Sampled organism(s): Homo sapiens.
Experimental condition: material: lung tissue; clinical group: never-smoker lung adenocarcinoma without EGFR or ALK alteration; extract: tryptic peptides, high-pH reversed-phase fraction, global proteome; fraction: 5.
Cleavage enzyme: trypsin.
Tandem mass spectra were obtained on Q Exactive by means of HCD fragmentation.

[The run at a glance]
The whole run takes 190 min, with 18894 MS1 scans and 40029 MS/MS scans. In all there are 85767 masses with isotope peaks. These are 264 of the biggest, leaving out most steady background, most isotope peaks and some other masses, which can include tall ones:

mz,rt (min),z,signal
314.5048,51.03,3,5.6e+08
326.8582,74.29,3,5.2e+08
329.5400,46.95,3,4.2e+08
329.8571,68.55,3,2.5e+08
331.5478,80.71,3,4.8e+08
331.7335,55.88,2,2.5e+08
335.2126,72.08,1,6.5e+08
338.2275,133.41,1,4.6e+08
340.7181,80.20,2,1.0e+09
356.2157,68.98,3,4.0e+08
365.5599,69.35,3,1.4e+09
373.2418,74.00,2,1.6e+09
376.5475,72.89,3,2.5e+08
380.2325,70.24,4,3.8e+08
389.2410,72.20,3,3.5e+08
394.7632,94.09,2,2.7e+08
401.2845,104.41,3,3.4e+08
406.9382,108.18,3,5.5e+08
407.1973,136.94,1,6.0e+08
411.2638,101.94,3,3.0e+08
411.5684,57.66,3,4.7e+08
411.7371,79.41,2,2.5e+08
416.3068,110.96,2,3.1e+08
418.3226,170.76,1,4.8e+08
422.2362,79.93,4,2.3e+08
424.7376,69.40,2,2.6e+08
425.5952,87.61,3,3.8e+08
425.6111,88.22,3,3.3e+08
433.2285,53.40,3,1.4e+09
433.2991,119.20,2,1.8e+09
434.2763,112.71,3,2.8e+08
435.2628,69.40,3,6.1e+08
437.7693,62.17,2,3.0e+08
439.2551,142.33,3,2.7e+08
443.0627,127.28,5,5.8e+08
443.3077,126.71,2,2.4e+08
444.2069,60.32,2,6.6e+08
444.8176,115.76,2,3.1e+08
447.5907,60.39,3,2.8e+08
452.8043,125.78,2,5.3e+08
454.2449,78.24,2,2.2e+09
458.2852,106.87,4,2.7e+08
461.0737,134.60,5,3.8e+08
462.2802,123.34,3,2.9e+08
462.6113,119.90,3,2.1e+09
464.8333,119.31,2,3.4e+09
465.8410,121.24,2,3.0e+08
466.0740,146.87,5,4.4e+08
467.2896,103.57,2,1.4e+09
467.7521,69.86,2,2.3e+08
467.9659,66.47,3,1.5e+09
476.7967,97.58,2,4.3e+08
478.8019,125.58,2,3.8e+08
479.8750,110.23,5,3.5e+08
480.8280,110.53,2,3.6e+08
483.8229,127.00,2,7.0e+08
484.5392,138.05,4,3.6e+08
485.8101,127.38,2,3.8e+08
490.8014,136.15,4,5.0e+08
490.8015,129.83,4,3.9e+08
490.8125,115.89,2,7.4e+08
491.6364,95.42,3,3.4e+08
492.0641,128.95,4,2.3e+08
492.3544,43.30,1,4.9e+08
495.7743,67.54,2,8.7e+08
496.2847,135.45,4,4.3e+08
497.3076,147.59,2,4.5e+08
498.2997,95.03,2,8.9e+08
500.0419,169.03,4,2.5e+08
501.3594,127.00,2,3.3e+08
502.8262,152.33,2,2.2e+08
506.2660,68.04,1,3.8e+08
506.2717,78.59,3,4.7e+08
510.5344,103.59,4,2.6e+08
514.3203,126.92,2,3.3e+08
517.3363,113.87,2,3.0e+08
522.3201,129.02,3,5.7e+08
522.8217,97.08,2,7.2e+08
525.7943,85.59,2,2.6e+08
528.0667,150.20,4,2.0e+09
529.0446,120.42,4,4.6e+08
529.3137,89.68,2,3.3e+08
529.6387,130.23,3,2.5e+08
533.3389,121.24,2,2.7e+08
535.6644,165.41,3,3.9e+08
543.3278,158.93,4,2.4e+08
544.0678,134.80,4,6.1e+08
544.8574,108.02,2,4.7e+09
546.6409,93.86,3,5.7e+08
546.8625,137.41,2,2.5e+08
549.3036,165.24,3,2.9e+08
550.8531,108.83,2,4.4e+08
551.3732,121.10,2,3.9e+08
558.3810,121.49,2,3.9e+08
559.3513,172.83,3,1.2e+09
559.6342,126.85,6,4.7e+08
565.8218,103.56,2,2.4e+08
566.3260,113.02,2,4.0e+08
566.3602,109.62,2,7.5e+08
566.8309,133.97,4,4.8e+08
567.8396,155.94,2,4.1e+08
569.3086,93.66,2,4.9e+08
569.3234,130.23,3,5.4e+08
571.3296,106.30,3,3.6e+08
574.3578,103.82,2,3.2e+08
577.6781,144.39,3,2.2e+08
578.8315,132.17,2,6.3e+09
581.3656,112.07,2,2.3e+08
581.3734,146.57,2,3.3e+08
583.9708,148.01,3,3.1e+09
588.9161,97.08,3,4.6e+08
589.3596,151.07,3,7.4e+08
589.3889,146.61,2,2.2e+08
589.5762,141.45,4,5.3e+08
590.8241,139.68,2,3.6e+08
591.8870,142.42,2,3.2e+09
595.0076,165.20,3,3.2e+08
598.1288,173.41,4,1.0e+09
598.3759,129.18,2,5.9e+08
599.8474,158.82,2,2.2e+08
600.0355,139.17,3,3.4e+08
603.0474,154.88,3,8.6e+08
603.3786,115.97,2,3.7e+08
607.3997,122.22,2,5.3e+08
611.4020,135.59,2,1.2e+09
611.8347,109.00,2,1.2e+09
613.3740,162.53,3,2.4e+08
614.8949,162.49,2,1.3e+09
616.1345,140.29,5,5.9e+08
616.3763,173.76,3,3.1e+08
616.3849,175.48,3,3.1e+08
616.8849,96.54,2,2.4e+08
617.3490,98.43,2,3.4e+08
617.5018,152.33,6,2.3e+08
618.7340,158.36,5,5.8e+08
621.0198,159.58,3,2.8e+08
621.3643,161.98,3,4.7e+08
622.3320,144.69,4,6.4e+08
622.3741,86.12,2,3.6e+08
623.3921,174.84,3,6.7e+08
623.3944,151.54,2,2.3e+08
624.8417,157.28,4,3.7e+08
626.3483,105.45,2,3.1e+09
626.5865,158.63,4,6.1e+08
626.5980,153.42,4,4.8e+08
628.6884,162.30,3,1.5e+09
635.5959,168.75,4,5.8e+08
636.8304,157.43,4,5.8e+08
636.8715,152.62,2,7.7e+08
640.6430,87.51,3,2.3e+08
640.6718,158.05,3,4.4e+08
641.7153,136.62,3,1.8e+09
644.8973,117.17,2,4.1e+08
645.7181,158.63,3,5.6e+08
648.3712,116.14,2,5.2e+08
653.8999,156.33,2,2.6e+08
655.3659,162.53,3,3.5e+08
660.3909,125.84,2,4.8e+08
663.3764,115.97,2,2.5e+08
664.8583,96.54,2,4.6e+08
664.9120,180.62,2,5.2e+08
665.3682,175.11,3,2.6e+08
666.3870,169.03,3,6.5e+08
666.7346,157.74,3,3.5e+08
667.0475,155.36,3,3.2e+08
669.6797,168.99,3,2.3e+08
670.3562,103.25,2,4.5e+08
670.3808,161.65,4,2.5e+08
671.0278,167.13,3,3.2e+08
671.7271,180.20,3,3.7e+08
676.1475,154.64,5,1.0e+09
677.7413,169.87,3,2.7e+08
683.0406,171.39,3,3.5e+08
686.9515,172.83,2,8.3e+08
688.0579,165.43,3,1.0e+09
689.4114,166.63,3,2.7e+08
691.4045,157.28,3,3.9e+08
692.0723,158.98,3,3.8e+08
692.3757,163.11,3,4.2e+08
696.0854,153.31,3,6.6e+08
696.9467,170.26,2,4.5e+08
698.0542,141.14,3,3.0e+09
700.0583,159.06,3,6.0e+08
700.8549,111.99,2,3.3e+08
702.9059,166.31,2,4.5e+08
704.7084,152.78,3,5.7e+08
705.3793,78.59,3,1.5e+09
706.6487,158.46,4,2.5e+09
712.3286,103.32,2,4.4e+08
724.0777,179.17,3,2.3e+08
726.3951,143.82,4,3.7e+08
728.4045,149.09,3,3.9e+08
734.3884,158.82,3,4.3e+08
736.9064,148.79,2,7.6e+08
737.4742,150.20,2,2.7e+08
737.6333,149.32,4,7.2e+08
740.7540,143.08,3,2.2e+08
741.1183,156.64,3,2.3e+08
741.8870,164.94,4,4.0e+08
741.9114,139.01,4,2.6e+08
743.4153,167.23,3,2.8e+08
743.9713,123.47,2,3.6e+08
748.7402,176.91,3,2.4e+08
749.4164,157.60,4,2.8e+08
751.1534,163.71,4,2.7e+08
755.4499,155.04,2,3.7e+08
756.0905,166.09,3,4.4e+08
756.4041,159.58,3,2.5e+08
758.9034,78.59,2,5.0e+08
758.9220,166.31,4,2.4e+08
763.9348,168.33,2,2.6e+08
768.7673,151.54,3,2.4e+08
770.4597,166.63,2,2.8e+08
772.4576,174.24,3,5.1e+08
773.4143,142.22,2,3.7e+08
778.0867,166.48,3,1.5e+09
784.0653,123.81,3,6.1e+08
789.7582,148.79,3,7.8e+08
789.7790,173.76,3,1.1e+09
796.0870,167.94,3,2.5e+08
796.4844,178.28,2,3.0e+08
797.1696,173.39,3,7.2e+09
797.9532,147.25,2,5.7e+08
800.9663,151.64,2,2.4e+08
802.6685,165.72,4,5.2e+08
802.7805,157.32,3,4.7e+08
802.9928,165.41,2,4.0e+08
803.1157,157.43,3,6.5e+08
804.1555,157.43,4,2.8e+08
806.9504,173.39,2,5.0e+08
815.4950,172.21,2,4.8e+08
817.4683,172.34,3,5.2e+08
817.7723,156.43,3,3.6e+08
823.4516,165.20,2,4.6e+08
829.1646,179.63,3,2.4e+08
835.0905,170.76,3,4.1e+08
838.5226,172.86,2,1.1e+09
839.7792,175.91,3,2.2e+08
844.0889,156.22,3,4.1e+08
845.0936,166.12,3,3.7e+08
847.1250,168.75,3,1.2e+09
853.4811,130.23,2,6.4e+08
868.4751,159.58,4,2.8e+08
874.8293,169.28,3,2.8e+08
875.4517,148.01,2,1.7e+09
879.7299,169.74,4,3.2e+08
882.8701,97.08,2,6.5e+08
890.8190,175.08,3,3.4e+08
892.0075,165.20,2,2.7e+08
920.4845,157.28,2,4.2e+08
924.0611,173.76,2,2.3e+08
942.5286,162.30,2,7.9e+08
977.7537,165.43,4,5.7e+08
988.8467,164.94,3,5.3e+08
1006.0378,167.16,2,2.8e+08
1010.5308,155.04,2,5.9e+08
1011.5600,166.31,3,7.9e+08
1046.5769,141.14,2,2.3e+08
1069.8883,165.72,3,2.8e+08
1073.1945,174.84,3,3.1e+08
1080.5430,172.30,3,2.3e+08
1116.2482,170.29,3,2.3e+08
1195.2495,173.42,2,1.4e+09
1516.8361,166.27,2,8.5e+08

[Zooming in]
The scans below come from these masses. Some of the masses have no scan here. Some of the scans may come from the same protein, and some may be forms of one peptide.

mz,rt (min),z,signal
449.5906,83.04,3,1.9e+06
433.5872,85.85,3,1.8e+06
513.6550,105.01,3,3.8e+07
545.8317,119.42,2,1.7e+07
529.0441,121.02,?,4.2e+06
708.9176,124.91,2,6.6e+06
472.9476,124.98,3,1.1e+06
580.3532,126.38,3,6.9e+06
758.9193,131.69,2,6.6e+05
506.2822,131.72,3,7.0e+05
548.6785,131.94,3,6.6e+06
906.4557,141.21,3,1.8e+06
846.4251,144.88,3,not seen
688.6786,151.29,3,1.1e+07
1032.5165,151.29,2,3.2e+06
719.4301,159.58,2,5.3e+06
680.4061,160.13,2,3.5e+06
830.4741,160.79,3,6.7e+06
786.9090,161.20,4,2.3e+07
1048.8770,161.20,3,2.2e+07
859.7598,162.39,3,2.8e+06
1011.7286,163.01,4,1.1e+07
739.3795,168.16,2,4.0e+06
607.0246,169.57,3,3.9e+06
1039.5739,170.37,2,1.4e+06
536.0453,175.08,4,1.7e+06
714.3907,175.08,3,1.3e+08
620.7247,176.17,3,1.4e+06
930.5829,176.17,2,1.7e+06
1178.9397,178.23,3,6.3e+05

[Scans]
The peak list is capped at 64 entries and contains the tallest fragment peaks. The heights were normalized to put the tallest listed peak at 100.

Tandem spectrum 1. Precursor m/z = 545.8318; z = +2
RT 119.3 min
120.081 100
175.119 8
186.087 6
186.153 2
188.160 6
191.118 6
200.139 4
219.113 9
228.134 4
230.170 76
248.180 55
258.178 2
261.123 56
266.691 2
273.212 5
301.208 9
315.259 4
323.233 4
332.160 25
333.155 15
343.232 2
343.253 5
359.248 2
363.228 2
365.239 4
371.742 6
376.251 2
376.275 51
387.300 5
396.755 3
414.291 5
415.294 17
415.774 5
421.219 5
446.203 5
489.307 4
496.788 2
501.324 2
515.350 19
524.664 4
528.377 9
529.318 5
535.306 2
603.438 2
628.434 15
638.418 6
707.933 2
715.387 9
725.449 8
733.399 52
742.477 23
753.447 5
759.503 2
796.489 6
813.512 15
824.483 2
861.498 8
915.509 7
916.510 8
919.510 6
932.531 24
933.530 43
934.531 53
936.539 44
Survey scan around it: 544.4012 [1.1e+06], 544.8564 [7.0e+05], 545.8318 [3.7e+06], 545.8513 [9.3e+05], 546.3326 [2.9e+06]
Peptide call: (+42.01)-AFANLRK(+229.16) (high, 98%)
Source protein: D-3-phosphoglycerate dehydrogenase (PHGDH, O43175)
Interpreted peaks: y1 376.275 | y4 759.503 | y5²⁺ 415.774 | y6²⁺ 489.307 | b2 261.123 | b3 332.160 | b4 446.203 | b6 715.387 | y1-NH3 359.248 | y2-NH3 515.350 | y3-NH3 628.434 | y4-NH3 742.477 | y4-NH3²⁺ 371.742 | y5-NH3 813.512 | int FAN 333.155 | Imm-F 120.081 | cleaved tag 230.170

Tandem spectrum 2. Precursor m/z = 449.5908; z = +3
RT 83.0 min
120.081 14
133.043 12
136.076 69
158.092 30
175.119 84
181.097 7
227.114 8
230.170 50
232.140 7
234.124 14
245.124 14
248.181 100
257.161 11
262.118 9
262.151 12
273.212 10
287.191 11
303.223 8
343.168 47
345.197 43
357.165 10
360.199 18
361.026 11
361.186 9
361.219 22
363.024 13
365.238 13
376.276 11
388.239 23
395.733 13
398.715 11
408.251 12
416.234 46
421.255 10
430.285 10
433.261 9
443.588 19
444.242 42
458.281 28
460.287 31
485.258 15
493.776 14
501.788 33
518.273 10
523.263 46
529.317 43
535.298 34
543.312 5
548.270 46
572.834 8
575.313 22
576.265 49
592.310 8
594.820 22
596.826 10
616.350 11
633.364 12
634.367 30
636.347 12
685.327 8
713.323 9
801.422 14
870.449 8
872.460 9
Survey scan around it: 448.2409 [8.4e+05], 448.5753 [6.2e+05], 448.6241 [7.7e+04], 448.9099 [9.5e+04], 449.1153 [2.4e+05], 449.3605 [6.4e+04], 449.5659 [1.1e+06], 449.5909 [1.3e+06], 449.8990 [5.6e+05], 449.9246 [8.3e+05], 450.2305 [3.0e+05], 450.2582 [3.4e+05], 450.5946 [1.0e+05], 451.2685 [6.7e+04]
Peptide call: (+229.16)-DLASRDVVSR (high, 99%)
Source protein: Succinate dehydrogenase [ubiquinone] flavoprotein subunit, mitochondrial (SDHA, P31040)
Interpreted peaks: y1 175.119 | y2 262.151 | y3 361.219 | y4 460.287 | y5 575.313 | y9²⁺ 501.788 | b1 345.197 | b2 458.281 | b3 529.317 | b4 616.350 | b6²⁺ 444.242 | b7²⁺ 493.776 | b8²⁺ 543.312 | y1-NH3 158.092 | y2-NH3 245.124 | y7-NH3 801.422 | y8-NH3 872.460 | b6-NH3 870.449 | a2 430.285 | prec-H2O³⁺ 443.588 | cleaved tag 230.170

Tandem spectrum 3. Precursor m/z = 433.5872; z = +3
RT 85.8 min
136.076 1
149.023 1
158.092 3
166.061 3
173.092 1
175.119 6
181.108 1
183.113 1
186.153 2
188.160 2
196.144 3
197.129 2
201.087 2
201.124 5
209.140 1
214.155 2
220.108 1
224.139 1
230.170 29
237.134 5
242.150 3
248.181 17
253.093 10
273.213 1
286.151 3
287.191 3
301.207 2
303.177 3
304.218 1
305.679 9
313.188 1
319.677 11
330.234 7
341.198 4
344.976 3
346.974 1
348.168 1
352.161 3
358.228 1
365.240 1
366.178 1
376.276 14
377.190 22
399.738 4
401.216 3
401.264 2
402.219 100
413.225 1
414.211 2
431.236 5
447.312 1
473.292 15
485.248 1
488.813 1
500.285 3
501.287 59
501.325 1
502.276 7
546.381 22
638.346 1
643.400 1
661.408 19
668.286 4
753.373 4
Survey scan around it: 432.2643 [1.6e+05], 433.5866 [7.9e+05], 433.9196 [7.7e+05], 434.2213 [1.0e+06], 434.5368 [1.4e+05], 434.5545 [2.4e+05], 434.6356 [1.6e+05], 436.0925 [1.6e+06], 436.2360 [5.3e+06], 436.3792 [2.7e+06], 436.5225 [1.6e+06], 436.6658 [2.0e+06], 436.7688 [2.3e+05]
Peptide call: (+229.16)-GDVHDIGK(+229.16) (high, 99%)
Source protein: Methionine synthase (MTR, Q99707)
Interpreted peaks: y1 376.276 | y3 546.381 | y4 661.408 | y5²⁺ 399.738 | b1 287.191 | b2 402.219 | b3 501.287 | b4 638.346 | b4²⁺ 319.677 | b5 753.373 | b5²⁺ 377.190 | y4-H2O 643.400 | a3 473.292 | int VH-CO 209.140 | int VH 237.134 | int HD 253.093 | int DVH 352.161 | int HDI 366.178 | cleaved tag 230.170

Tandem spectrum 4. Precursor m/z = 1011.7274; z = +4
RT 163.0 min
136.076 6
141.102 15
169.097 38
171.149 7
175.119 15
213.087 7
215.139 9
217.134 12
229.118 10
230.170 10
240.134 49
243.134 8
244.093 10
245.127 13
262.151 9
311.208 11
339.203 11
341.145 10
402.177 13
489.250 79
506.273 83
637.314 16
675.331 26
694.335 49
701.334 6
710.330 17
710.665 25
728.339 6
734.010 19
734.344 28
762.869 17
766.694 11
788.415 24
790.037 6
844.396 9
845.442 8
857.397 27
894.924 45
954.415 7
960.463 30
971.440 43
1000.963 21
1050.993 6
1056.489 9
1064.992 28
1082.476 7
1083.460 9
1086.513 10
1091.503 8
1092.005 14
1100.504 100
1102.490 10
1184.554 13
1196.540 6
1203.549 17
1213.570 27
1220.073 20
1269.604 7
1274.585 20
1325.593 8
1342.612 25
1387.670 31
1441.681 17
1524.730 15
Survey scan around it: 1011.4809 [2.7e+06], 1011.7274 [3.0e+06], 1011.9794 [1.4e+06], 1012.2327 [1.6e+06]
Peptide call: (+229.16)-GSDWLGDQDAIHYM(+15.99)TEQAPAAVVELENYGMPFSR as its M+1 isotope (fairly high, 85%); or (+229.16)-GSDWLGDQDAIHYMTEQAP(+15.99)AAVVELENYGMPFSR as its M+1 isotope (very low, 15%)
Source protein: Succinate dehydrogenase [ubiquinone] flavoprotein subunit, mitochondrial (SDHA, P31040)
Interpreted peaks (first sequence): y1 175.119 | y2 262.151 | y4 506.273 | y5 637.314 | y6 694.335 | y7 857.397 | y8 971.440 | y10 1213.570 | y11 1342.612 | y12 1441.681 | b3 489.250 | b4 675.331 | b5 788.415 | b6 845.442 | b7 960.463 | b9 1203.549 | b10 1274.585 | b11 1387.670 | b12 1524.730 | b12²⁺ 762.869 | b13²⁺ 844.396 | y2-NH3 245.127 | y8-NH3 954.415 | y9-H2O 1082.476 | y9-NH3 1083.460 | y10-NH3 1196.540 | y11-NH3 1325.593 | int AP-CO 141.102 | int AP 169.097 | int EL-CO 215.139 | int VE 229.118 | int APA 240.134 | int EL 243.134 | int DQ 244.093 | int PAAV 339.203 | Imm-Y 136.076 | cleaved tag 230.170

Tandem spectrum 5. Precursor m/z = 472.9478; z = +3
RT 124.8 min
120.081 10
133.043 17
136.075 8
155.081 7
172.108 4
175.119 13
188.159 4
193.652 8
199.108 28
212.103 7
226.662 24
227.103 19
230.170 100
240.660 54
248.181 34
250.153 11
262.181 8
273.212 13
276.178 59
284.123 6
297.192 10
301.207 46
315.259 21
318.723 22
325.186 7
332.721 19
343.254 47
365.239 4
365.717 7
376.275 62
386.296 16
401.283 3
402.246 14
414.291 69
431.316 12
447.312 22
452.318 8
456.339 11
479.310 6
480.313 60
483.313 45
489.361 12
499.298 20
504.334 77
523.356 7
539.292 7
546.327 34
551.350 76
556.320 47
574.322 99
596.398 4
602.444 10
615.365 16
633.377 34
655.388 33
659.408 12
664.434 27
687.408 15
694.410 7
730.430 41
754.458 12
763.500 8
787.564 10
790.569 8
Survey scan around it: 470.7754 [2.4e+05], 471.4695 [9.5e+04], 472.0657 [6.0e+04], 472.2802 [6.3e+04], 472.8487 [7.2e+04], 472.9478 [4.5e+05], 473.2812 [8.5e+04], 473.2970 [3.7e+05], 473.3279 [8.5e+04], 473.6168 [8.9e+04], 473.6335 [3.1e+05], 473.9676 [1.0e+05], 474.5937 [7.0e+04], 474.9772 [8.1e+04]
Peptide call: (+229.16)-AIC(+57.02)IPEGAK(+229.16) (high, 99%)
Source protein: Aspartate--tRNA ligase, mitochondrial (DARS2, Q6PI48)
Interpreted peaks: y1 376.275 | y2 447.312 | y3 504.334 | y4 633.377 | y5 730.430 | y5²⁺ 365.717 | b1 301.207 | b2 414.291 | b3 574.322 | b4 687.408 | y4-H2O 615.365 | a1 273.212 | a2 386.296 | a3 546.327 | a4 659.408 | int PEG 284.123 | Imm-C(cam) 133.043 | cleaved tag 230.170

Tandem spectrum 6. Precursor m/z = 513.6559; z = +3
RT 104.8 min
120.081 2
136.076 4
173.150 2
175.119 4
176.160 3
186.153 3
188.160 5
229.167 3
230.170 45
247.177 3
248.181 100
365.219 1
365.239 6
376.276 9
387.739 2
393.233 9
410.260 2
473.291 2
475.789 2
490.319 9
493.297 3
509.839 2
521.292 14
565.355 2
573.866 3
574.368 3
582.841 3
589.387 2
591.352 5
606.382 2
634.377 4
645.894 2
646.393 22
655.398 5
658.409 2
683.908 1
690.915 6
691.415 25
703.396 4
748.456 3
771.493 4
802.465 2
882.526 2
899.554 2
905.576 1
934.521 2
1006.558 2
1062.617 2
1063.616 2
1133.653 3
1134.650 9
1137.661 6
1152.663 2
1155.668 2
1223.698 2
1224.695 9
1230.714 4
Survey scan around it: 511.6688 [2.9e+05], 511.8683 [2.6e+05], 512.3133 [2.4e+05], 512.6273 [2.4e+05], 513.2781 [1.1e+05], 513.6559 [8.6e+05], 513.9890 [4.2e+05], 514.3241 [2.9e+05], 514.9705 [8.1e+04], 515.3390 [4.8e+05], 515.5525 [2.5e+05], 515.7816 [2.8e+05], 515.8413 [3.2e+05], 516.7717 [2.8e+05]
Peptide call: (+229.16)-YQLK(+229.16)M(+15.99)LIR (very low, 30%)
Source protein: Serine/threonine-protein phosphatase with EF-hands 1 (PPEF1, O14829), if the peptide is right
Interpreted peaks: y1 175.119 | y5 905.576 | y6²⁺ 509.839 | y7²⁺ 573.866 | b1 393.233 | b2 521.292 | b3 634.377 | y7-NH3²⁺ 565.355 | a1 365.239 | a2 493.297 | a3 606.382 | Imm-Y 136.076 | cleaved tag 230.170 | y7²⁺ iso1 574.368

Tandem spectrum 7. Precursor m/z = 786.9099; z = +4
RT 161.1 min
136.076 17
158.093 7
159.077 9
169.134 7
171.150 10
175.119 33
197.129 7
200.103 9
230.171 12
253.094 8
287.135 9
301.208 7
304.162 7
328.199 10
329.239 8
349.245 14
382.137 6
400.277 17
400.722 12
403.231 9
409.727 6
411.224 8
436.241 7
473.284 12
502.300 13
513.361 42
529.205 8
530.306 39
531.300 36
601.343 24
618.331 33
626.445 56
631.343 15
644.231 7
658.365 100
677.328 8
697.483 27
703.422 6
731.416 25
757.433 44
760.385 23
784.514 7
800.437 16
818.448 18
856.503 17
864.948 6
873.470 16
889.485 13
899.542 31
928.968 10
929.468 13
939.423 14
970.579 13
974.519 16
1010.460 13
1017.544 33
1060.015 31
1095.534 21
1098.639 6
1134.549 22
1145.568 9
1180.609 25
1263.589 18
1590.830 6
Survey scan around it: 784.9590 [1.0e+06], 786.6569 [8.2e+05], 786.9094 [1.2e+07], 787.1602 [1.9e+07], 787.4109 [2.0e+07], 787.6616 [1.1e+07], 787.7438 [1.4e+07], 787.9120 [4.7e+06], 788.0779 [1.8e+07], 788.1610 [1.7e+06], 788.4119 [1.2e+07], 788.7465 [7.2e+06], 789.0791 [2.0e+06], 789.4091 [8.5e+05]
Peptide call: (+229.16)-VSDSISAQYPVVDHEFDAVVVGAGGAGLR (high, 99%)
Source protein: Succinate dehydrogenase [ubiquinone] flavoprotein subunit, mitochondrial (SDHA, P31040)
Interpreted peaks: y1 175.119 | y5 473.284 | y6 530.306 | y7 601.343 | y8 658.365 | y9 757.433 | y10 856.503 | b1 329.239 | b3 531.300 | b4 618.331 | b5 731.416 | b6 818.448 | b7 889.485 | b8 1017.544 | b9 1180.609 | b13 1590.830 | b15²⁺ 928.968 | b17²⁺ 1060.015 | b18²⁺ 1095.534 | y1-NH3 158.093 | y3-NH3 328.199 | b6-H2O 800.437 | a5 703.422 | int SA 159.077 | int PV-CO 169.134 | int PV 197.129 | int AQ 200.103 | int DH 253.094 | int SAQ 287.135 | int DHE 382.137 | int PVVD 411.224 | int DHEF 529.205 | int PVVDHE 677.328 | Imm-Y 136.076 | cleaved tag 230.171 | b15²⁺ iso1 929.468

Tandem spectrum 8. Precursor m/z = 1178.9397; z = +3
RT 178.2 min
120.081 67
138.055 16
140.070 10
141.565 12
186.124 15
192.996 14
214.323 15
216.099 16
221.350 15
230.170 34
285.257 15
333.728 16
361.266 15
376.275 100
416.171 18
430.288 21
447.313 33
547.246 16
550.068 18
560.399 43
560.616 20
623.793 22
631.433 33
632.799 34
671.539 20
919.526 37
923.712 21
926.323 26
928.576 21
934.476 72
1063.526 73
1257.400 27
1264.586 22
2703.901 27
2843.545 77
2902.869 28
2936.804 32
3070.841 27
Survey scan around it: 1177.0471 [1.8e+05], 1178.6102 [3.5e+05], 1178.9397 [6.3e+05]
Peptide call: (+229.16)-TLM(+15.99)EDVENSFFLNVNSQVTTVC(+57.02)QALAK(+229.16) as its M+2 isotope (low, 60%); or (+229.16)-TLM(+15.99)EDVENSFFLNVN(+0.98)SQVTTVC(+57.02)QALAK(+229.16) as its M+1 isotope (very low, 10%); or (+229.16)-TLM(+15.99)EDVENSFFLN(+0.98)VNSQVTTVC(+57.02)QALAK(+229.16) as its M+1 isotope (very low, 10%)
Source protein: Palmitoyl-protein thioesterase 1 (PPT1, P50897)
Interpreted peaks (first sequence): y1 376.275 | y2 447.313 | y3 560.399 | y4 631.433 | y6 919.526 | b6 934.476 | b7 1063.526 | b9 1264.586 | y2-NH3 430.288 | int SQ 216.099 | Imm-F 120.081 | cleaved tag 230.170

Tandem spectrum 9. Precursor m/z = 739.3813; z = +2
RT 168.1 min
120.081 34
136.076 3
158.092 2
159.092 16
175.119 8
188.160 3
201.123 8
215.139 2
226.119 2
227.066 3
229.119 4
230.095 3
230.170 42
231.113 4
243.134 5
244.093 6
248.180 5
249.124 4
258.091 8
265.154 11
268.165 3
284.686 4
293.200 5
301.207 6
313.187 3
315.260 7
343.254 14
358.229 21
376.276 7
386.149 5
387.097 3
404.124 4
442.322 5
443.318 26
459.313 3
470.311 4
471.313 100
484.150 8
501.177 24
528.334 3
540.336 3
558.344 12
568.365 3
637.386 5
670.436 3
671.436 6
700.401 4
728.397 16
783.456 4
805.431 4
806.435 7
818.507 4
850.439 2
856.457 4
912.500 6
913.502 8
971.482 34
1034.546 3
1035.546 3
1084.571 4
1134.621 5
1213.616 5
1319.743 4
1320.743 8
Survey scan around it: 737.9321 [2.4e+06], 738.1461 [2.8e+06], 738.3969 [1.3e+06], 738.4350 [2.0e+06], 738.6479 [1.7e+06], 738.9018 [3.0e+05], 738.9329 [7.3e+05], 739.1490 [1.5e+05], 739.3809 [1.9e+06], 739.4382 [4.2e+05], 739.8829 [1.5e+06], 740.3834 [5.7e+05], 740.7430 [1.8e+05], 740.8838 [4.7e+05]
Peptide call: (+229.16)-AGLPC(+57.02)QDLEFV (high, 99%)
Source protein: Succinate dehydrogenase [ubiquinone] flavoprotein subunit, mitochondrial (SDHA, P31040)
Interpreted peaks: y2 265.154 | b1 301.207 | b2 358.229 | b3 471.313 | b4 568.365 | b5 728.397 | b6 856.457 | b7 971.482 | b8 1084.571 | b9 1213.616 | a3 443.318 | a5 700.401 | int DL-CO 201.123 | int LE-CO 215.139 | int DL 229.119 | int PC(+57.02)-CO 230.095 | int LE 243.134 | int QD 244.093 | int PC(+57.02) 258.091 | int GLP 268.165 | int PC(+57.02)Q 386.149 | int C(+57.02)QD 404.124 | int PC(+57.02)QD 501.177 | Imm-F 120.081 | cleaved tag 230.170

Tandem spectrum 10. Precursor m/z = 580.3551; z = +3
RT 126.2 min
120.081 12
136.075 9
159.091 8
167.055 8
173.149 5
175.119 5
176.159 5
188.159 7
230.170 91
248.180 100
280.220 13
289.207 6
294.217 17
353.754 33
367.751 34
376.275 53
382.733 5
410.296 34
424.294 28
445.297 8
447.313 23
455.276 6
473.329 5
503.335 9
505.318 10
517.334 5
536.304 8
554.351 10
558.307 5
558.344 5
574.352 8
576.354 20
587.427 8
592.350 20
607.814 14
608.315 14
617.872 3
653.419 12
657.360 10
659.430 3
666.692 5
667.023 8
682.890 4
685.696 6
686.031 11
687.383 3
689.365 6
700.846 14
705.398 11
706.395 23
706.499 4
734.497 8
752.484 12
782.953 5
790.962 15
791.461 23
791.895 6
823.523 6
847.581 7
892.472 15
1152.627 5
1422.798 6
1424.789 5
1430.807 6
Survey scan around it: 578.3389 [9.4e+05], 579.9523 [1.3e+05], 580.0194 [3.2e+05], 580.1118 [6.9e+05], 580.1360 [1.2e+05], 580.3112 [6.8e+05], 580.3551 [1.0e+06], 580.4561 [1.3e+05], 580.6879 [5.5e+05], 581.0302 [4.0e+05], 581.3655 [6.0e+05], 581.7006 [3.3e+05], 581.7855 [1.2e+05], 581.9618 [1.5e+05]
Peptide call: (+229.16)-K(+229.16)FIWNSEK(+229.16) (high, 99%)
Source protein: Sodium/potassium-transporting ATPase subunit beta-1 (ATP1B1, P05026)
Interpreted peaks: y1 376.275 | y2 505.318 | y3 592.350 | y4 706.395 | y5 892.472 | y7 1152.627 | b1 587.427 | b1²⁺ 294.217 | b2 734.497 | b2²⁺ 367.751 | b3 847.581 | b3²⁺ 424.294 | b4²⁺ 517.334 | b5²⁺ 574.352 | b6²⁺ 617.872 | y4-NH3 689.365 | a2 706.499 | Imm-F 120.081 | Imm-W 159.091 | cleaved tag 230.170

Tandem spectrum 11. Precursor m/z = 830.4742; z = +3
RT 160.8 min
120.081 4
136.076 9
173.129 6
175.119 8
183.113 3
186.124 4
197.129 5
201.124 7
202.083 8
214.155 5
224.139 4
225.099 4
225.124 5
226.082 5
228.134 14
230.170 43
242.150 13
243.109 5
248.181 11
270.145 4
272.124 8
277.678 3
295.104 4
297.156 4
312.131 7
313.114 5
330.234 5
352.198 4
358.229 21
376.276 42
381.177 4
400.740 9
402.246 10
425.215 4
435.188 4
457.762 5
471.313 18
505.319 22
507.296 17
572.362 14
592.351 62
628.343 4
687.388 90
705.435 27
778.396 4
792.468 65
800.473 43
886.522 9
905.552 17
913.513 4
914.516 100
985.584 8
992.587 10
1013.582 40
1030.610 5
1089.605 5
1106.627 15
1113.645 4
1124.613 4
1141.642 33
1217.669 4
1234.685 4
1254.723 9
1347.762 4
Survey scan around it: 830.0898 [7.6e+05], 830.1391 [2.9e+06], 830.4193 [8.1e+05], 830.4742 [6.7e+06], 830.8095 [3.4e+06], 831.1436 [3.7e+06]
Peptide call: (+229.16)-QLTDLNVQLQNSISLSEK(+229.16) as its M+1 isotope (high, 99%)
Source protein: Golgin subfamily A member 4 (GOLGA4, Q13439)
Interpreted peaks: y1 376.276 | y2 505.319 | y3 592.351 | y4 705.435 | y5 792.468 | y6 905.552 | y7 992.587 | y8 1106.627 | y9 1234.685 | y10 1347.762 | b1 358.229 | b2 471.313 | b3 572.362 | b4 687.388 | b5 800.473 | b6 914.516 | b7 1013.582 | b8 1141.642 | b9 1254.723 | y8-NH3 1089.605 | y9-NH3 1217.669 | b8-NH3 1124.613 | a1 330.234 | a6 886.522 | a7 985.584 | a8 1113.645 | int SI-CO 173.129 | int SI-H2O 183.113 | int SI 201.124 | int NS 202.083 | int QL-CO 214.155 | int LN 228.134 | int QL 242.150 | int QN 243.109 | cleaved tag 230.170

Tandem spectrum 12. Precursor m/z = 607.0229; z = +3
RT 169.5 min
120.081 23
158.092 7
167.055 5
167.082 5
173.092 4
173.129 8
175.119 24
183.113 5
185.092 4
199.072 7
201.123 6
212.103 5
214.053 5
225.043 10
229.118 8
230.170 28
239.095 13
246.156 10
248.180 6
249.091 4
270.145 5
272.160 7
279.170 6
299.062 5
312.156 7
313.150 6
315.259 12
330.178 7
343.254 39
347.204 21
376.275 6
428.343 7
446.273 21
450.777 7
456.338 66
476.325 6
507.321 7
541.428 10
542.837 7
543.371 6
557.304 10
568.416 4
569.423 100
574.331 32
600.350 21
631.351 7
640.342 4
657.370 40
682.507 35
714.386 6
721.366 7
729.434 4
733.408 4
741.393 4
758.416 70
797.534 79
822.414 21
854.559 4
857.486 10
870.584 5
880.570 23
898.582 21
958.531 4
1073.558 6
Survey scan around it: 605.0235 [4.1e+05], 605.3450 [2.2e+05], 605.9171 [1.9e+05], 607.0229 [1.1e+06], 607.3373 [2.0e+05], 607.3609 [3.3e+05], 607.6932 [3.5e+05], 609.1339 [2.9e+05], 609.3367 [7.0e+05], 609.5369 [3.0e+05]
Peptide call: (+229.16)-LLLLDTVTM(+15.99)QVTAR (high, 99%)
Source protein: Coatomer subunit gamma-1 (COPG1, Q9Y678)
Interpreted peaks: y1 175.119 | y2 246.156 | y3 347.204 | y4 446.273 | y5 574.331 | y6 721.366 | y7 822.414 | b1 343.254 | b2 456.338 | b3 569.423 | b4 682.507 | b5 797.534 | b6 898.582 | y1-NH3 158.092 | y3-NH3 330.178 | y5-NH3 557.304 | y6-CH4SO 657.370 | y7-CH4SO 758.416 | y8-CH4SO 857.486 | y9-CH4SO 958.531 | y10-CH4SO 1073.558 | b6-H2O 880.570 | a1 315.259 | a2 428.343 | a3 541.428 | a6 870.584 | int TA 173.092 | int TV-CO 173.129 | int TV-H2O 183.113 | int TV 201.123 | int LD 229.118 | int TM(+15.99) 249.091 | int VTA 272.160 | cleaved tag 230.170

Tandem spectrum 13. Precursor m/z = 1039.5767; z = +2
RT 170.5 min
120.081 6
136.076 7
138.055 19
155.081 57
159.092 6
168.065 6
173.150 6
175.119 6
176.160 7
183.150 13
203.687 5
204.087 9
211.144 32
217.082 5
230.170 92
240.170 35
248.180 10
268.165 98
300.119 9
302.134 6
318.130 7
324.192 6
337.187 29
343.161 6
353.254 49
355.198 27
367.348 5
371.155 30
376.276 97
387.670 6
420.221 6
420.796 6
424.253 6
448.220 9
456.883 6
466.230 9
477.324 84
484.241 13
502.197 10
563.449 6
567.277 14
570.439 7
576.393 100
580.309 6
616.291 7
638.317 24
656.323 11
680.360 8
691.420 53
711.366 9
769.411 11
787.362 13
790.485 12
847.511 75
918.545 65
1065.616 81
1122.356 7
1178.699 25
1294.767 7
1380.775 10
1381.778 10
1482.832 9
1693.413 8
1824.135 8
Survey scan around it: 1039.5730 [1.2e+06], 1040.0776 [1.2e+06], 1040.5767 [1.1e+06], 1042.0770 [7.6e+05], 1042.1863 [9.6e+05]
Peptide call: LPGISETAMIFAGVDVTK(+229.16) (fairly high, 95%); or LPGSIETAMIFAGVDVTK(+229.16) (very low, 5%)
Source protein: Succinate dehydrogenase [ubiquinone] flavoprotein subunit, mitochondrial (SDHA, P31040)
Interpreted peaks (first sequence): y1 376.276 | y2 477.324 | y3 576.393 | y4 691.420 | y5 790.485 | y6 847.511 | y7 918.545 | y8 1065.616 | y9 1178.699 | y11 1380.775 | b2 211.144 | b3 268.165 | b8 769.411 | b7-H2O 680.360 | a2 183.150 | a3 240.170 | int PG 155.081 | int SE 217.082 | int SET-H2O 300.119 | int ETA 302.134 | int SET 318.130 | int AGVD 343.161 | int PGIS 355.198 | int PGISE 484.241 | Imm-F 120.081 | cleaved tag 230.170 | y11 iso1 1381.778

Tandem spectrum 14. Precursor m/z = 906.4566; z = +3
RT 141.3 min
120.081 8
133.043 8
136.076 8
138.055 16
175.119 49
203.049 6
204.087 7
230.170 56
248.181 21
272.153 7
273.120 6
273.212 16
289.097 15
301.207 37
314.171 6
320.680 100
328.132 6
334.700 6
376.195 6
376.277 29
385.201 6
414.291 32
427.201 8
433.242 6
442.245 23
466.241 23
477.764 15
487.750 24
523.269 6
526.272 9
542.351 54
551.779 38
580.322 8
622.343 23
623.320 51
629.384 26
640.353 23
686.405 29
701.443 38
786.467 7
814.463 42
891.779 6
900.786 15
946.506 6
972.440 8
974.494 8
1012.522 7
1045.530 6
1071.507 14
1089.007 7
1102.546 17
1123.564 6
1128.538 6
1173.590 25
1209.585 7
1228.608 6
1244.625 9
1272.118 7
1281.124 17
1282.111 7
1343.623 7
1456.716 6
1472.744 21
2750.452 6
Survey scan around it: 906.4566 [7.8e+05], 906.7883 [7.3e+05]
Peptide call: (+229.16)-ALQSGQC(+57.02)AGAALDVFTEEPPRDR (high, 99%)
Source protein: D-3-phosphoglycerate dehydrogenase (PHGDH, O43175)
Interpreted peaks: y1 175.119 | y4²⁺ 272.153 | y5 640.353 | y5²⁺ 320.680 | y6²⁺ 385.201 | y10²⁺ 623.320 | b1 301.207 | b2 414.291 | b3 542.351 | b4 629.384 | b5 686.405 | b6 814.463 | b7 974.494 | b8 1045.530 | b9 1102.546 | b10 1173.590 | b11 1244.625 | b13 1472.744 | b22²⁺ 1272.118 | y2-NH3 273.120 | y4-NH3 526.272 | y5-H2O 622.343 | y6-H2O²⁺ 376.195 | y9-H2O 1128.538 | y10-NH3 1228.608 | y11-NH3 1343.623 | y12-NH3 1456.716 | a1 273.212 | a6 786.467 | prec-NH3³⁺ 900.786 | int QC(+57.02) 289.097 | int PPRD 466.241 | Imm-F 120.081 | Imm-C(cam) 133.043 | cleaved tag 230.170

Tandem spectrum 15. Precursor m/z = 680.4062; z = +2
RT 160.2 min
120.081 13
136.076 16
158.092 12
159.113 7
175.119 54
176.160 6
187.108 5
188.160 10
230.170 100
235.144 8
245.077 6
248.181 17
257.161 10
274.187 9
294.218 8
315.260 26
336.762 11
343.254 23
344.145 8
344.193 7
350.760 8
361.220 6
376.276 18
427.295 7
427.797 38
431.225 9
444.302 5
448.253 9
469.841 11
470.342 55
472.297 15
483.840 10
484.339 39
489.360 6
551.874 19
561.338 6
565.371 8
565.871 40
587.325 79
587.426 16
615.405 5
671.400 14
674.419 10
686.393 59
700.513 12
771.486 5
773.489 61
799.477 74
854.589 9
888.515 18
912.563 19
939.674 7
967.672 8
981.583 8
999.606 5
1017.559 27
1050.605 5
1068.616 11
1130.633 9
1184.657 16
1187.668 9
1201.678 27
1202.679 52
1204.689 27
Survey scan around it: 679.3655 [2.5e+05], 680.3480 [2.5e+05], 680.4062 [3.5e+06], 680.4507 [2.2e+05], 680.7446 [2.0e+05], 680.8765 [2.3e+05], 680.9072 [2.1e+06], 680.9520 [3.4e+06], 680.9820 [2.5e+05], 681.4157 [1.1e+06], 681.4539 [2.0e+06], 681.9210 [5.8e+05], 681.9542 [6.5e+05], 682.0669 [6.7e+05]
Peptide call: (+229.16)-IEDVLLSSVR (high, 99%)
Source protein: Phosducin-like protein 3 (PDCL3, Q9H2J4)
Interpreted peaks: y1 175.119 | y2 274.187 | y3 361.220 | y4 448.253 | y5 561.338 | y6 674.419 | y7 773.489 | y8 888.515 | y9 1017.559 | b1 343.254 | b2 472.297 | b3 587.325 | b4 686.393 | b5 799.477 | b6 912.563 | y1-NH3 158.092 | y2-NH3 257.161 | y3-NH3 344.193 | y4-NH3 431.225 | b7-H2O 981.583 | b8-H2O 1068.616 | a1 315.260 | a2 444.302 | a5 771.486 | prec-H2O²⁺ 671.400 | int SV-CO 159.113 | int SV 187.108 | int ED 245.077 | int EDV 344.145 | cleaved tag 230.170

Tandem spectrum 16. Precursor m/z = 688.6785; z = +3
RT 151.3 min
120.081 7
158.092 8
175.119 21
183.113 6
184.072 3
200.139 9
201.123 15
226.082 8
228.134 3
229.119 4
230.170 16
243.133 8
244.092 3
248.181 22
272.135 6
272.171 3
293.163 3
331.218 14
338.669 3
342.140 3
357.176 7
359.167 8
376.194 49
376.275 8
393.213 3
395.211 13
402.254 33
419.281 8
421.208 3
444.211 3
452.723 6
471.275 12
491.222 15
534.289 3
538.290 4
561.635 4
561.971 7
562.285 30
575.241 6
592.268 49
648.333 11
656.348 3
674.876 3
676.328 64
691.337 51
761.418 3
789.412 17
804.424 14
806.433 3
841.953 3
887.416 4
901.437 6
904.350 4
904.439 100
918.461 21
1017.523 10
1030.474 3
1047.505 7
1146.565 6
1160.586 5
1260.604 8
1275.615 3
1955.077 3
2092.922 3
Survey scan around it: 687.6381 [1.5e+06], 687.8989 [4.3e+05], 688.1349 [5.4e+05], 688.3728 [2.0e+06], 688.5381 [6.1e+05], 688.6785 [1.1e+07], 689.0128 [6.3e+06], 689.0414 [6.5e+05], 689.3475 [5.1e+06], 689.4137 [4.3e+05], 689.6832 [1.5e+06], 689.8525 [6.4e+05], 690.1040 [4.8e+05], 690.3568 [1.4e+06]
Peptide call: (+229.16)-TAC(+57.02)NLDLENLVTDSNR (high, 99%)
Source protein: Coatomer subunit gamma-1 (COPG1, Q9Y678)
Interpreted peaks: y1 175.119 | y3 376.194 | y4 491.222 | y5 592.268 | y6 691.337 | y7 804.424 | y8 918.461 | y9 1047.505 | y10 1160.586 | y11 1275.615 | b1 331.218 | b2 402.254 | b3 562.285 | b4 676.328 | b5 789.412 | b6 904.439 | b7 1017.523 | b8 1146.565 | b9 1260.604 | y1-NH3 158.092 | y2-NH3 272.135 | y3-NH3 359.167 | y5-NH3 575.241 | y8-NH3 901.437 | y9-NH3 1030.474 | b6-NH3 887.416 | a3 534.289 | a4 648.333 | a5 761.418 | int VT-H2O 183.113 | int NL-CO 200.139 | int VT 201.123 | int EN-H2O 226.082 | int NL 228.134 | int LD 229.119 | int LE 243.133 | int EN 244.092 | int LEN 357.176 | cleaved tag 230.170

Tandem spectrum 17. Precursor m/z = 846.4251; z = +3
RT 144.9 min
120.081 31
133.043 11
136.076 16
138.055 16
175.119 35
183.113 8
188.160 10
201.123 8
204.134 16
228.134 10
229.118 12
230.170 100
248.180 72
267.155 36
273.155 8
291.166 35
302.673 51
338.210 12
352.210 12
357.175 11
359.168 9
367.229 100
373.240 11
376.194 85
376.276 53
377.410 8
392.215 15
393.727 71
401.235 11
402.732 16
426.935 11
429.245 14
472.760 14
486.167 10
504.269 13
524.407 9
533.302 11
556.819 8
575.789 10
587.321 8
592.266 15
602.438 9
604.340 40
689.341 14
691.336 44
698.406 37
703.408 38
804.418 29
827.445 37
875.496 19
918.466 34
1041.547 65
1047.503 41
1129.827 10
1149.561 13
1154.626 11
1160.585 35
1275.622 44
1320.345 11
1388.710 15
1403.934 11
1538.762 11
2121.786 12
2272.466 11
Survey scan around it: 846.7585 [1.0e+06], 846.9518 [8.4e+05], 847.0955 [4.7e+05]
Relative to scan 16, the neutral mass is about 473.24 Da heavier. Recurring here: that scan's y3, y5, y6, y7, y8, y9, y10 and y11. Shifted by that mass: scan 16's b2 to 875.496 (b7 here), b4 to 1149.561 (b9 here).
Peptide call: (+229.16)-HPS(-18.01)AVTAC(+57.02)NLDLENLVTDSNR (fairly high, 85%)
Source protein: Coatomer subunit gamma-1 (COPG1, Q9Y678)
Interpreted peaks: y1 175.119 | y3 376.194 | y5 592.266 | y6 691.336 | y7 804.418 | y8 918.466 | y9 1047.503 | y10 1160.585 | y11 1275.622 | y12 1388.710 | b1 367.229 | b3 533.302 | b3²⁺ 267.155 | b4 604.340 | b4²⁺ 302.673 | b5 703.408 | b5²⁺ 352.210 | b6²⁺ 402.732 | b7 875.496 | b9 1149.561 | b11²⁺ 689.341 | y3-NH3 359.168 | b6-H2O²⁺ 393.727 | b7-H2O²⁺ 429.245 | int VT-H2O 183.113 | int VT 201.123 | int NL 228.134 | int LD 229.118 | int LEN 357.175 | Imm-C(cam) 133.043 | cleaved tag 230.170

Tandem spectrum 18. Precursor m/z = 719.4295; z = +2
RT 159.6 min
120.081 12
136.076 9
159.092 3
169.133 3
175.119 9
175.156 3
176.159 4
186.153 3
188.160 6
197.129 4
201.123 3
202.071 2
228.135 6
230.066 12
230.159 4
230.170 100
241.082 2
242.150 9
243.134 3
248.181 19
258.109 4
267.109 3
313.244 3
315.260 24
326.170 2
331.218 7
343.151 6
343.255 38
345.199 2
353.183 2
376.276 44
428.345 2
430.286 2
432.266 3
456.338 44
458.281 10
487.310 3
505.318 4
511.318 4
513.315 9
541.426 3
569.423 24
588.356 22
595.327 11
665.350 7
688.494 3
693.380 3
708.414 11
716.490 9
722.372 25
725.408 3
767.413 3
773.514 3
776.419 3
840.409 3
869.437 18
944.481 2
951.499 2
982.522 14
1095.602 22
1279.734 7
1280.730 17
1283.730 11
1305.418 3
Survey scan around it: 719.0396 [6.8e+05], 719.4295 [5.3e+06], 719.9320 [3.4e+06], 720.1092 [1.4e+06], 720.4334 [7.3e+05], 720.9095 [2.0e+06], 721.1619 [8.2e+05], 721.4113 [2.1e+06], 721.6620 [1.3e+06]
Peptide call: (+229.16)-ILLFGC(+57.02)EK(+229.16) (high, 99%)
Source protein: Golgin subfamily A member 4 (GOLGA4, Q13439)
Interpreted peaks: y1 376.276 | y2 505.318 | y3 665.350 | y4 722.372 | y5 869.437 | y6 982.522 | y7 1095.602 | b1 343.255 | b2 456.338 | b3 569.423 | b4 716.490 | b5 773.514 | y2-H2O 487.310 | a1 315.260 | a2 428.345 | a3 541.426 | a4 688.494 | Imm-F 120.081 | cleaved tag 230.170

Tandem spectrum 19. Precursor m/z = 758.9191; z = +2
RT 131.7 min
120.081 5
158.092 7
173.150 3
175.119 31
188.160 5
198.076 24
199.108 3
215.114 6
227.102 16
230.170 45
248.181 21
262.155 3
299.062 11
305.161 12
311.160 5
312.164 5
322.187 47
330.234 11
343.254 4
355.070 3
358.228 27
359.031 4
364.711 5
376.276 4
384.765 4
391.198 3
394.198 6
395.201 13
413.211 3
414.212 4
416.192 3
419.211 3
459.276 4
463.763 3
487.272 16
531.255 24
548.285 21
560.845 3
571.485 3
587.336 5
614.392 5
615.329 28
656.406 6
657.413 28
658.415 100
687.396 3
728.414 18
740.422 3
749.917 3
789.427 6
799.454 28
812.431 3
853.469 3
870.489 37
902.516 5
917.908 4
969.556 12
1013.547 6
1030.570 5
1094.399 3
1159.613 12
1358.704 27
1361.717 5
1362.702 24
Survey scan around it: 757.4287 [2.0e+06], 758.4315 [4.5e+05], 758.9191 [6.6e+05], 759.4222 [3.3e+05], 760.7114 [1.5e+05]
Peptide call: (+229.16)-QEQLAAVPEFR (high, 99%)
Source protein: Coatomer subunit gamma-1 (COPG1, Q9Y678)
Interpreted peaks: y1 175.119 | y2 322.187 | y4 548.285 | y7 789.427 | y8 902.516 | y9 1030.570 | y10 1159.613 | b1 358.228 | b2 487.272 | b3 615.329 | b4 728.414 | b5 799.454 | b6 870.489 | b7 969.556 | y1-NH3 158.092 | y2-NH3 305.161 | y4-NH3 531.255 | y9-NH3 1013.547 | b6-NH3 853.469 | a1 330.234 | a2 459.276 | a3 587.336 | prec-H2O²⁺ 749.917 | int PE-CO 199.108 | int PE 227.102 | Imm-F 120.081 | cleaved tag 230.170

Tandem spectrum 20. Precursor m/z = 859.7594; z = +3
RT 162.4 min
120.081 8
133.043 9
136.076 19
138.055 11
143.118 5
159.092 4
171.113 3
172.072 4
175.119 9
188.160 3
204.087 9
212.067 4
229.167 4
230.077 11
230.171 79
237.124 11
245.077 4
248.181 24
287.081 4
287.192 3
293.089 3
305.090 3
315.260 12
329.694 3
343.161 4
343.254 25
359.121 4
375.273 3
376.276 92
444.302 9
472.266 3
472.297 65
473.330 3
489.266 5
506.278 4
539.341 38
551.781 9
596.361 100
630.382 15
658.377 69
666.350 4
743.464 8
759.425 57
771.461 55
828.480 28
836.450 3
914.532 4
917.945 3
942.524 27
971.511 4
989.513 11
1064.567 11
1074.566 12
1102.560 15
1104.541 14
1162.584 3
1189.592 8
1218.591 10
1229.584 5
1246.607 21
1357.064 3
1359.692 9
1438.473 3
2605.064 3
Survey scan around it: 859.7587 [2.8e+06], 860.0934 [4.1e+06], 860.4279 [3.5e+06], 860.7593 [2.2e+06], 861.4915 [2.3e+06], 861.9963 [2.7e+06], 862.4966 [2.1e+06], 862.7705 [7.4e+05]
Peptide call: (+229.16)-LEWLGNC(+57.02)SGLNDETYGYK(+229.16) (high, 99%)
Source protein: Sodium/potassium-transporting ATPase subunit beta-1 (ATP1B1, P05026)
Interpreted peaks: y1 376.276 | y2 539.341 | y3 596.361 | y4 759.425 | y6 989.513 | y7 1104.541 | y8 1218.591 | b1 343.254 | b2 472.297 | b3 658.377 | b4 771.461 | b5 828.480 | b6 942.524 | b7 1102.560 | b8 1189.592 | b9 1246.607 | b10 1359.692 | y6-H2O 971.511 | b9-NH3 1229.584 | a1 315.260 | a2 444.302 | a3 630.382 | a4 743.464 | a6 914.532 | a7 1074.566 | int LG-CO 143.118 | int LG 171.113 | int GN 172.072 | int ND 230.077 | int DE 245.077 | int C(+57.02)SG-H2O 287.081 | int C(+57.02)SG 305.090 | int LND 343.161 | int NDE 359.121 | Imm-C(cam) 133.043 | Imm-Y 136.076 | Imm-W 159.092 | cleaved tag 230.171

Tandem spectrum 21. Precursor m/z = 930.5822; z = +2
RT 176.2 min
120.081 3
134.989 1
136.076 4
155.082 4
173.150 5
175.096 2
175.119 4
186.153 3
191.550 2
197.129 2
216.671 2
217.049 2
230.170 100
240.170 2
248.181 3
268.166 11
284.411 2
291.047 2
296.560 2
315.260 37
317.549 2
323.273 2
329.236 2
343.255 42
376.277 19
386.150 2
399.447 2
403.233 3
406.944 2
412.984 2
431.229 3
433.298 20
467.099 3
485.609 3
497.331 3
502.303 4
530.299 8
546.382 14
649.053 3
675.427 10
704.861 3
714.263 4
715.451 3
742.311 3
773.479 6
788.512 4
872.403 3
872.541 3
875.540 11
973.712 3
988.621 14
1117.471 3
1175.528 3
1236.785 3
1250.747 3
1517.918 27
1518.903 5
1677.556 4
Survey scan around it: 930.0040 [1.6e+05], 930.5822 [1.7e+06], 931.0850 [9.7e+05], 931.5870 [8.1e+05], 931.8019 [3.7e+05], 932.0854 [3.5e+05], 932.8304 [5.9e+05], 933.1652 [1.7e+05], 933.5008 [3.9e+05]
Peptide call: (+229.16)-IPGIYVLSLEIGK(+229.16) (high, 99%)
Source protein: Palmitoyl-protein thioesterase 1 (PPT1, P50897)
Interpreted peaks: y1 376.277 | y2 433.298 | y3 546.382 | y4 675.427 | y5 788.512 | y6 875.540 | y7 988.621 | y9 1250.747 | y12 1517.918 | b1 343.255 | b3 497.331 | b5 773.479 | b6 872.541 | a1 315.260 | int PG 155.082 | int PGI 268.166 | int PGIY 431.229 | int PGIYV 530.299 | Imm-Y 136.076 | cleaved tag 230.170

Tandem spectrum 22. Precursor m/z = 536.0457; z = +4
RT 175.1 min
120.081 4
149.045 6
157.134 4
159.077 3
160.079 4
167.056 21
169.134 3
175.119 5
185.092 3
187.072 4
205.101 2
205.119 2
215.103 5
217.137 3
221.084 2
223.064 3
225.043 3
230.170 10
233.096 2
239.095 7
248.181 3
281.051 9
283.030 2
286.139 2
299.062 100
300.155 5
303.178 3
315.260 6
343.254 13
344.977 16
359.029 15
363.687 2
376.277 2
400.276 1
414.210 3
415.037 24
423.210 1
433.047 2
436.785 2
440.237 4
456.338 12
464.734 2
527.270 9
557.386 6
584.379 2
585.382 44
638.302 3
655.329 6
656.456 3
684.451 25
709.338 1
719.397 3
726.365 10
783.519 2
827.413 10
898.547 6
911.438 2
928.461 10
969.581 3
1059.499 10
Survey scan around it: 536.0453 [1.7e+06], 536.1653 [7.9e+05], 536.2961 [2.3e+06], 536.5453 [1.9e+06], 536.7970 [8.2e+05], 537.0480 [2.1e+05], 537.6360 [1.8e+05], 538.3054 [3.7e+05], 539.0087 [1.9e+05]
Peptide call: (+229.16)-IIEVVDAIMTTAQSHQR (high, 99%)
Source protein: ATP-dependent 6-phosphofructokinase, platelet type (PFKP, Q01813)
Interpreted peaks: y1 175.119 | y2 303.178 | y3 440.237 | y4 527.270 | y5 655.329 | y6 726.365 | y6²⁺ 363.687 | y7 827.413 | y7²⁺ 414.210 | y8 928.461 | y8²⁺ 464.734 | y9 1059.499 | b1 343.254 | b2 456.338 | b3 585.382 | b4 684.451 | b5 783.519 | b6 898.547 | b7 969.581 | y3-NH3 423.210 | y5-NH3 638.302 | y6-NH3 709.338 | y8-NH3 911.438 | a1 315.260 | a3 557.386 | a4 656.456 | int DA-CO 159.077 | int DA 187.072 | int MT-CO 205.101 | int VD 215.103 | int MT 233.096 | int VDA 286.139 | int DAI 300.155 | cleaved tag 230.170

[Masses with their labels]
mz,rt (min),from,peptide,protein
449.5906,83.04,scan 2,(+229.16)-DLASRDVVSR,SDHA
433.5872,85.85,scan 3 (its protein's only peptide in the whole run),(+229.16)-GDVHDIGK(+229.16),MTR (rests on one peptide)
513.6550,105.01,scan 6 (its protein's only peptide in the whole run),(+229.16)-YQLK(+229.16)M(+15.99)LIR (only a guess),"PPEF1, if the peptide is right (rests on one peptide)"
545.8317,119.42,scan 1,(+42.01)-AFANLRK(+229.16),PHGDH
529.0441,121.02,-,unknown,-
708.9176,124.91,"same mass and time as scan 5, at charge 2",(+229.16)-AIC(+57.02)IPEGAK(+229.16),DARS2
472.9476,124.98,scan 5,(+229.16)-AIC(+57.02)IPEGAK(+229.16),DARS2
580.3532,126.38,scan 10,(+229.16)-K(+229.16)FIWNSEK(+229.16),ATP1B1
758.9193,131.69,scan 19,(+229.16)-QEQLAAVPEFR,COPG1
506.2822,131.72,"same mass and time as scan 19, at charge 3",(+229.16)-QEQLAAVPEFR,COPG1
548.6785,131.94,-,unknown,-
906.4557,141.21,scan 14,(+229.16)-ALQSGQC(+57.02)AGAALDVFTEEPPRDR,PHGDH
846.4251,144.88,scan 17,(+229.16)-HPS(-18.01)AVTAC(+57.02)NLDLENLVTDSNR,COPG1
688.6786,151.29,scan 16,(+229.16)-TAC(+57.02)NLDLENLVTDSNR,COPG1
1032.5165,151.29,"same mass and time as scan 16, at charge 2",(+229.16)-TAC(+57.02)NLDLENLVTDSNR,COPG1
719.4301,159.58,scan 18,(+229.16)-ILLFGC(+57.02)EK(+229.16),GOLGA4
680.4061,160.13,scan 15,(+229.16)-IEDVLLSSVR,PDCL3
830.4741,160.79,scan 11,(+229.16)-QLTDLNVQLQNSISLSEK(+229.16) as its M+1 isotope,GOLGA4
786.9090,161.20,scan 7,(+229.16)-VSDSISAQYPVVDHEFDAVVVGAGGAGLR,SDHA
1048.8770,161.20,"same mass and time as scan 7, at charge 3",(+229.16)-VSDSISAQYPVVDHEFDAVVVGAGGAGLR,SDHA
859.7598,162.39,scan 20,(+229.16)-LEWLGNC(+57.02)SGLNDETYGYK(+229.16),ATP1B1
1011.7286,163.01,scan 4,(+229.16)-GSDWLGDQDAIHYM(+15.99)TEQAPAAVVELENYGMPFSR as its M+1 isotope (site uncertain),SDHA
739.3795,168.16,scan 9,(+229.16)-AGLPC(+57.02)QDLEFV,SDHA
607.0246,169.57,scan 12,(+229.16)-LLLLDTVTM(+15.99)QVTAR,COPG1
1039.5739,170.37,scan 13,LPGISETAMIFAGVDVTK(+229.16),SDHA
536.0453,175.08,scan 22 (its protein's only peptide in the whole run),(+229.16)-IIEVVDAIMTTAQSHQR,PFKP (rests on one peptide)
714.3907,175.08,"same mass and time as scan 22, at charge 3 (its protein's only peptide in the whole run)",(+229.16)-IIEVVDAIMTTAQSHQR,PFKP (rests on one peptide)
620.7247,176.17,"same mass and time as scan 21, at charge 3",(+229.16)-IPGIYVLSLEIGK(+229.16),PPT1
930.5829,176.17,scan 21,(+229.16)-IPGIYVLSLEIGK(+229.16),PPT1
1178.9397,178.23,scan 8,(+229.16)-TLM(+15.99)EDVENSFFLNVNSQVTTVC(+57.02)QALAK(+229.16) as its M+2 isotope (uncertain),PPT1

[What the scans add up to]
- Scans 1 and 14: 2 peptides of D-3-phosphoglycerate dehydrogenase (PHGDH, O43175). These scans cover residues 2-8 and 248-270 of its 533 residues.
- Scans 2, 4, 7, 9 and 13: 5 peptides of Succinate dehydrogenase [ubiquinone] flavoprotein subunit, mitochondrial (SDHA, P31040). These scans cover residues 47-75, 129-162, 283-293, 336-345 and 380-397 of its 664 residues.
- Scans 8 and 21: 2 peptides of Palmitoyl-protein thioesterase 1 (PPT1, P50897). These scans cover residues 62-101 of its 306 residues.
- Scans 10 and 20: 2 peptides of Sodium/potassium-transporting ATPase subunit beta-1 (ATP1B1, P05026). These scans cover residues 14-21 and 153-170 of its 303 residues.
- Scans 11 and 18: 2 peptides of Golgin subfamily A member 4 (GOLGA4, Q13439). These scans cover residues 1080-1087 and 1375-1392 of its 2230 residues.
- Scans 12, 16, 17 and 19: 4 peptides of Coatomer subunit gamma-1 (COPG1, Q9Y678). These scans cover residues 318-338, 614-624 and 846-859 of its 874 residues.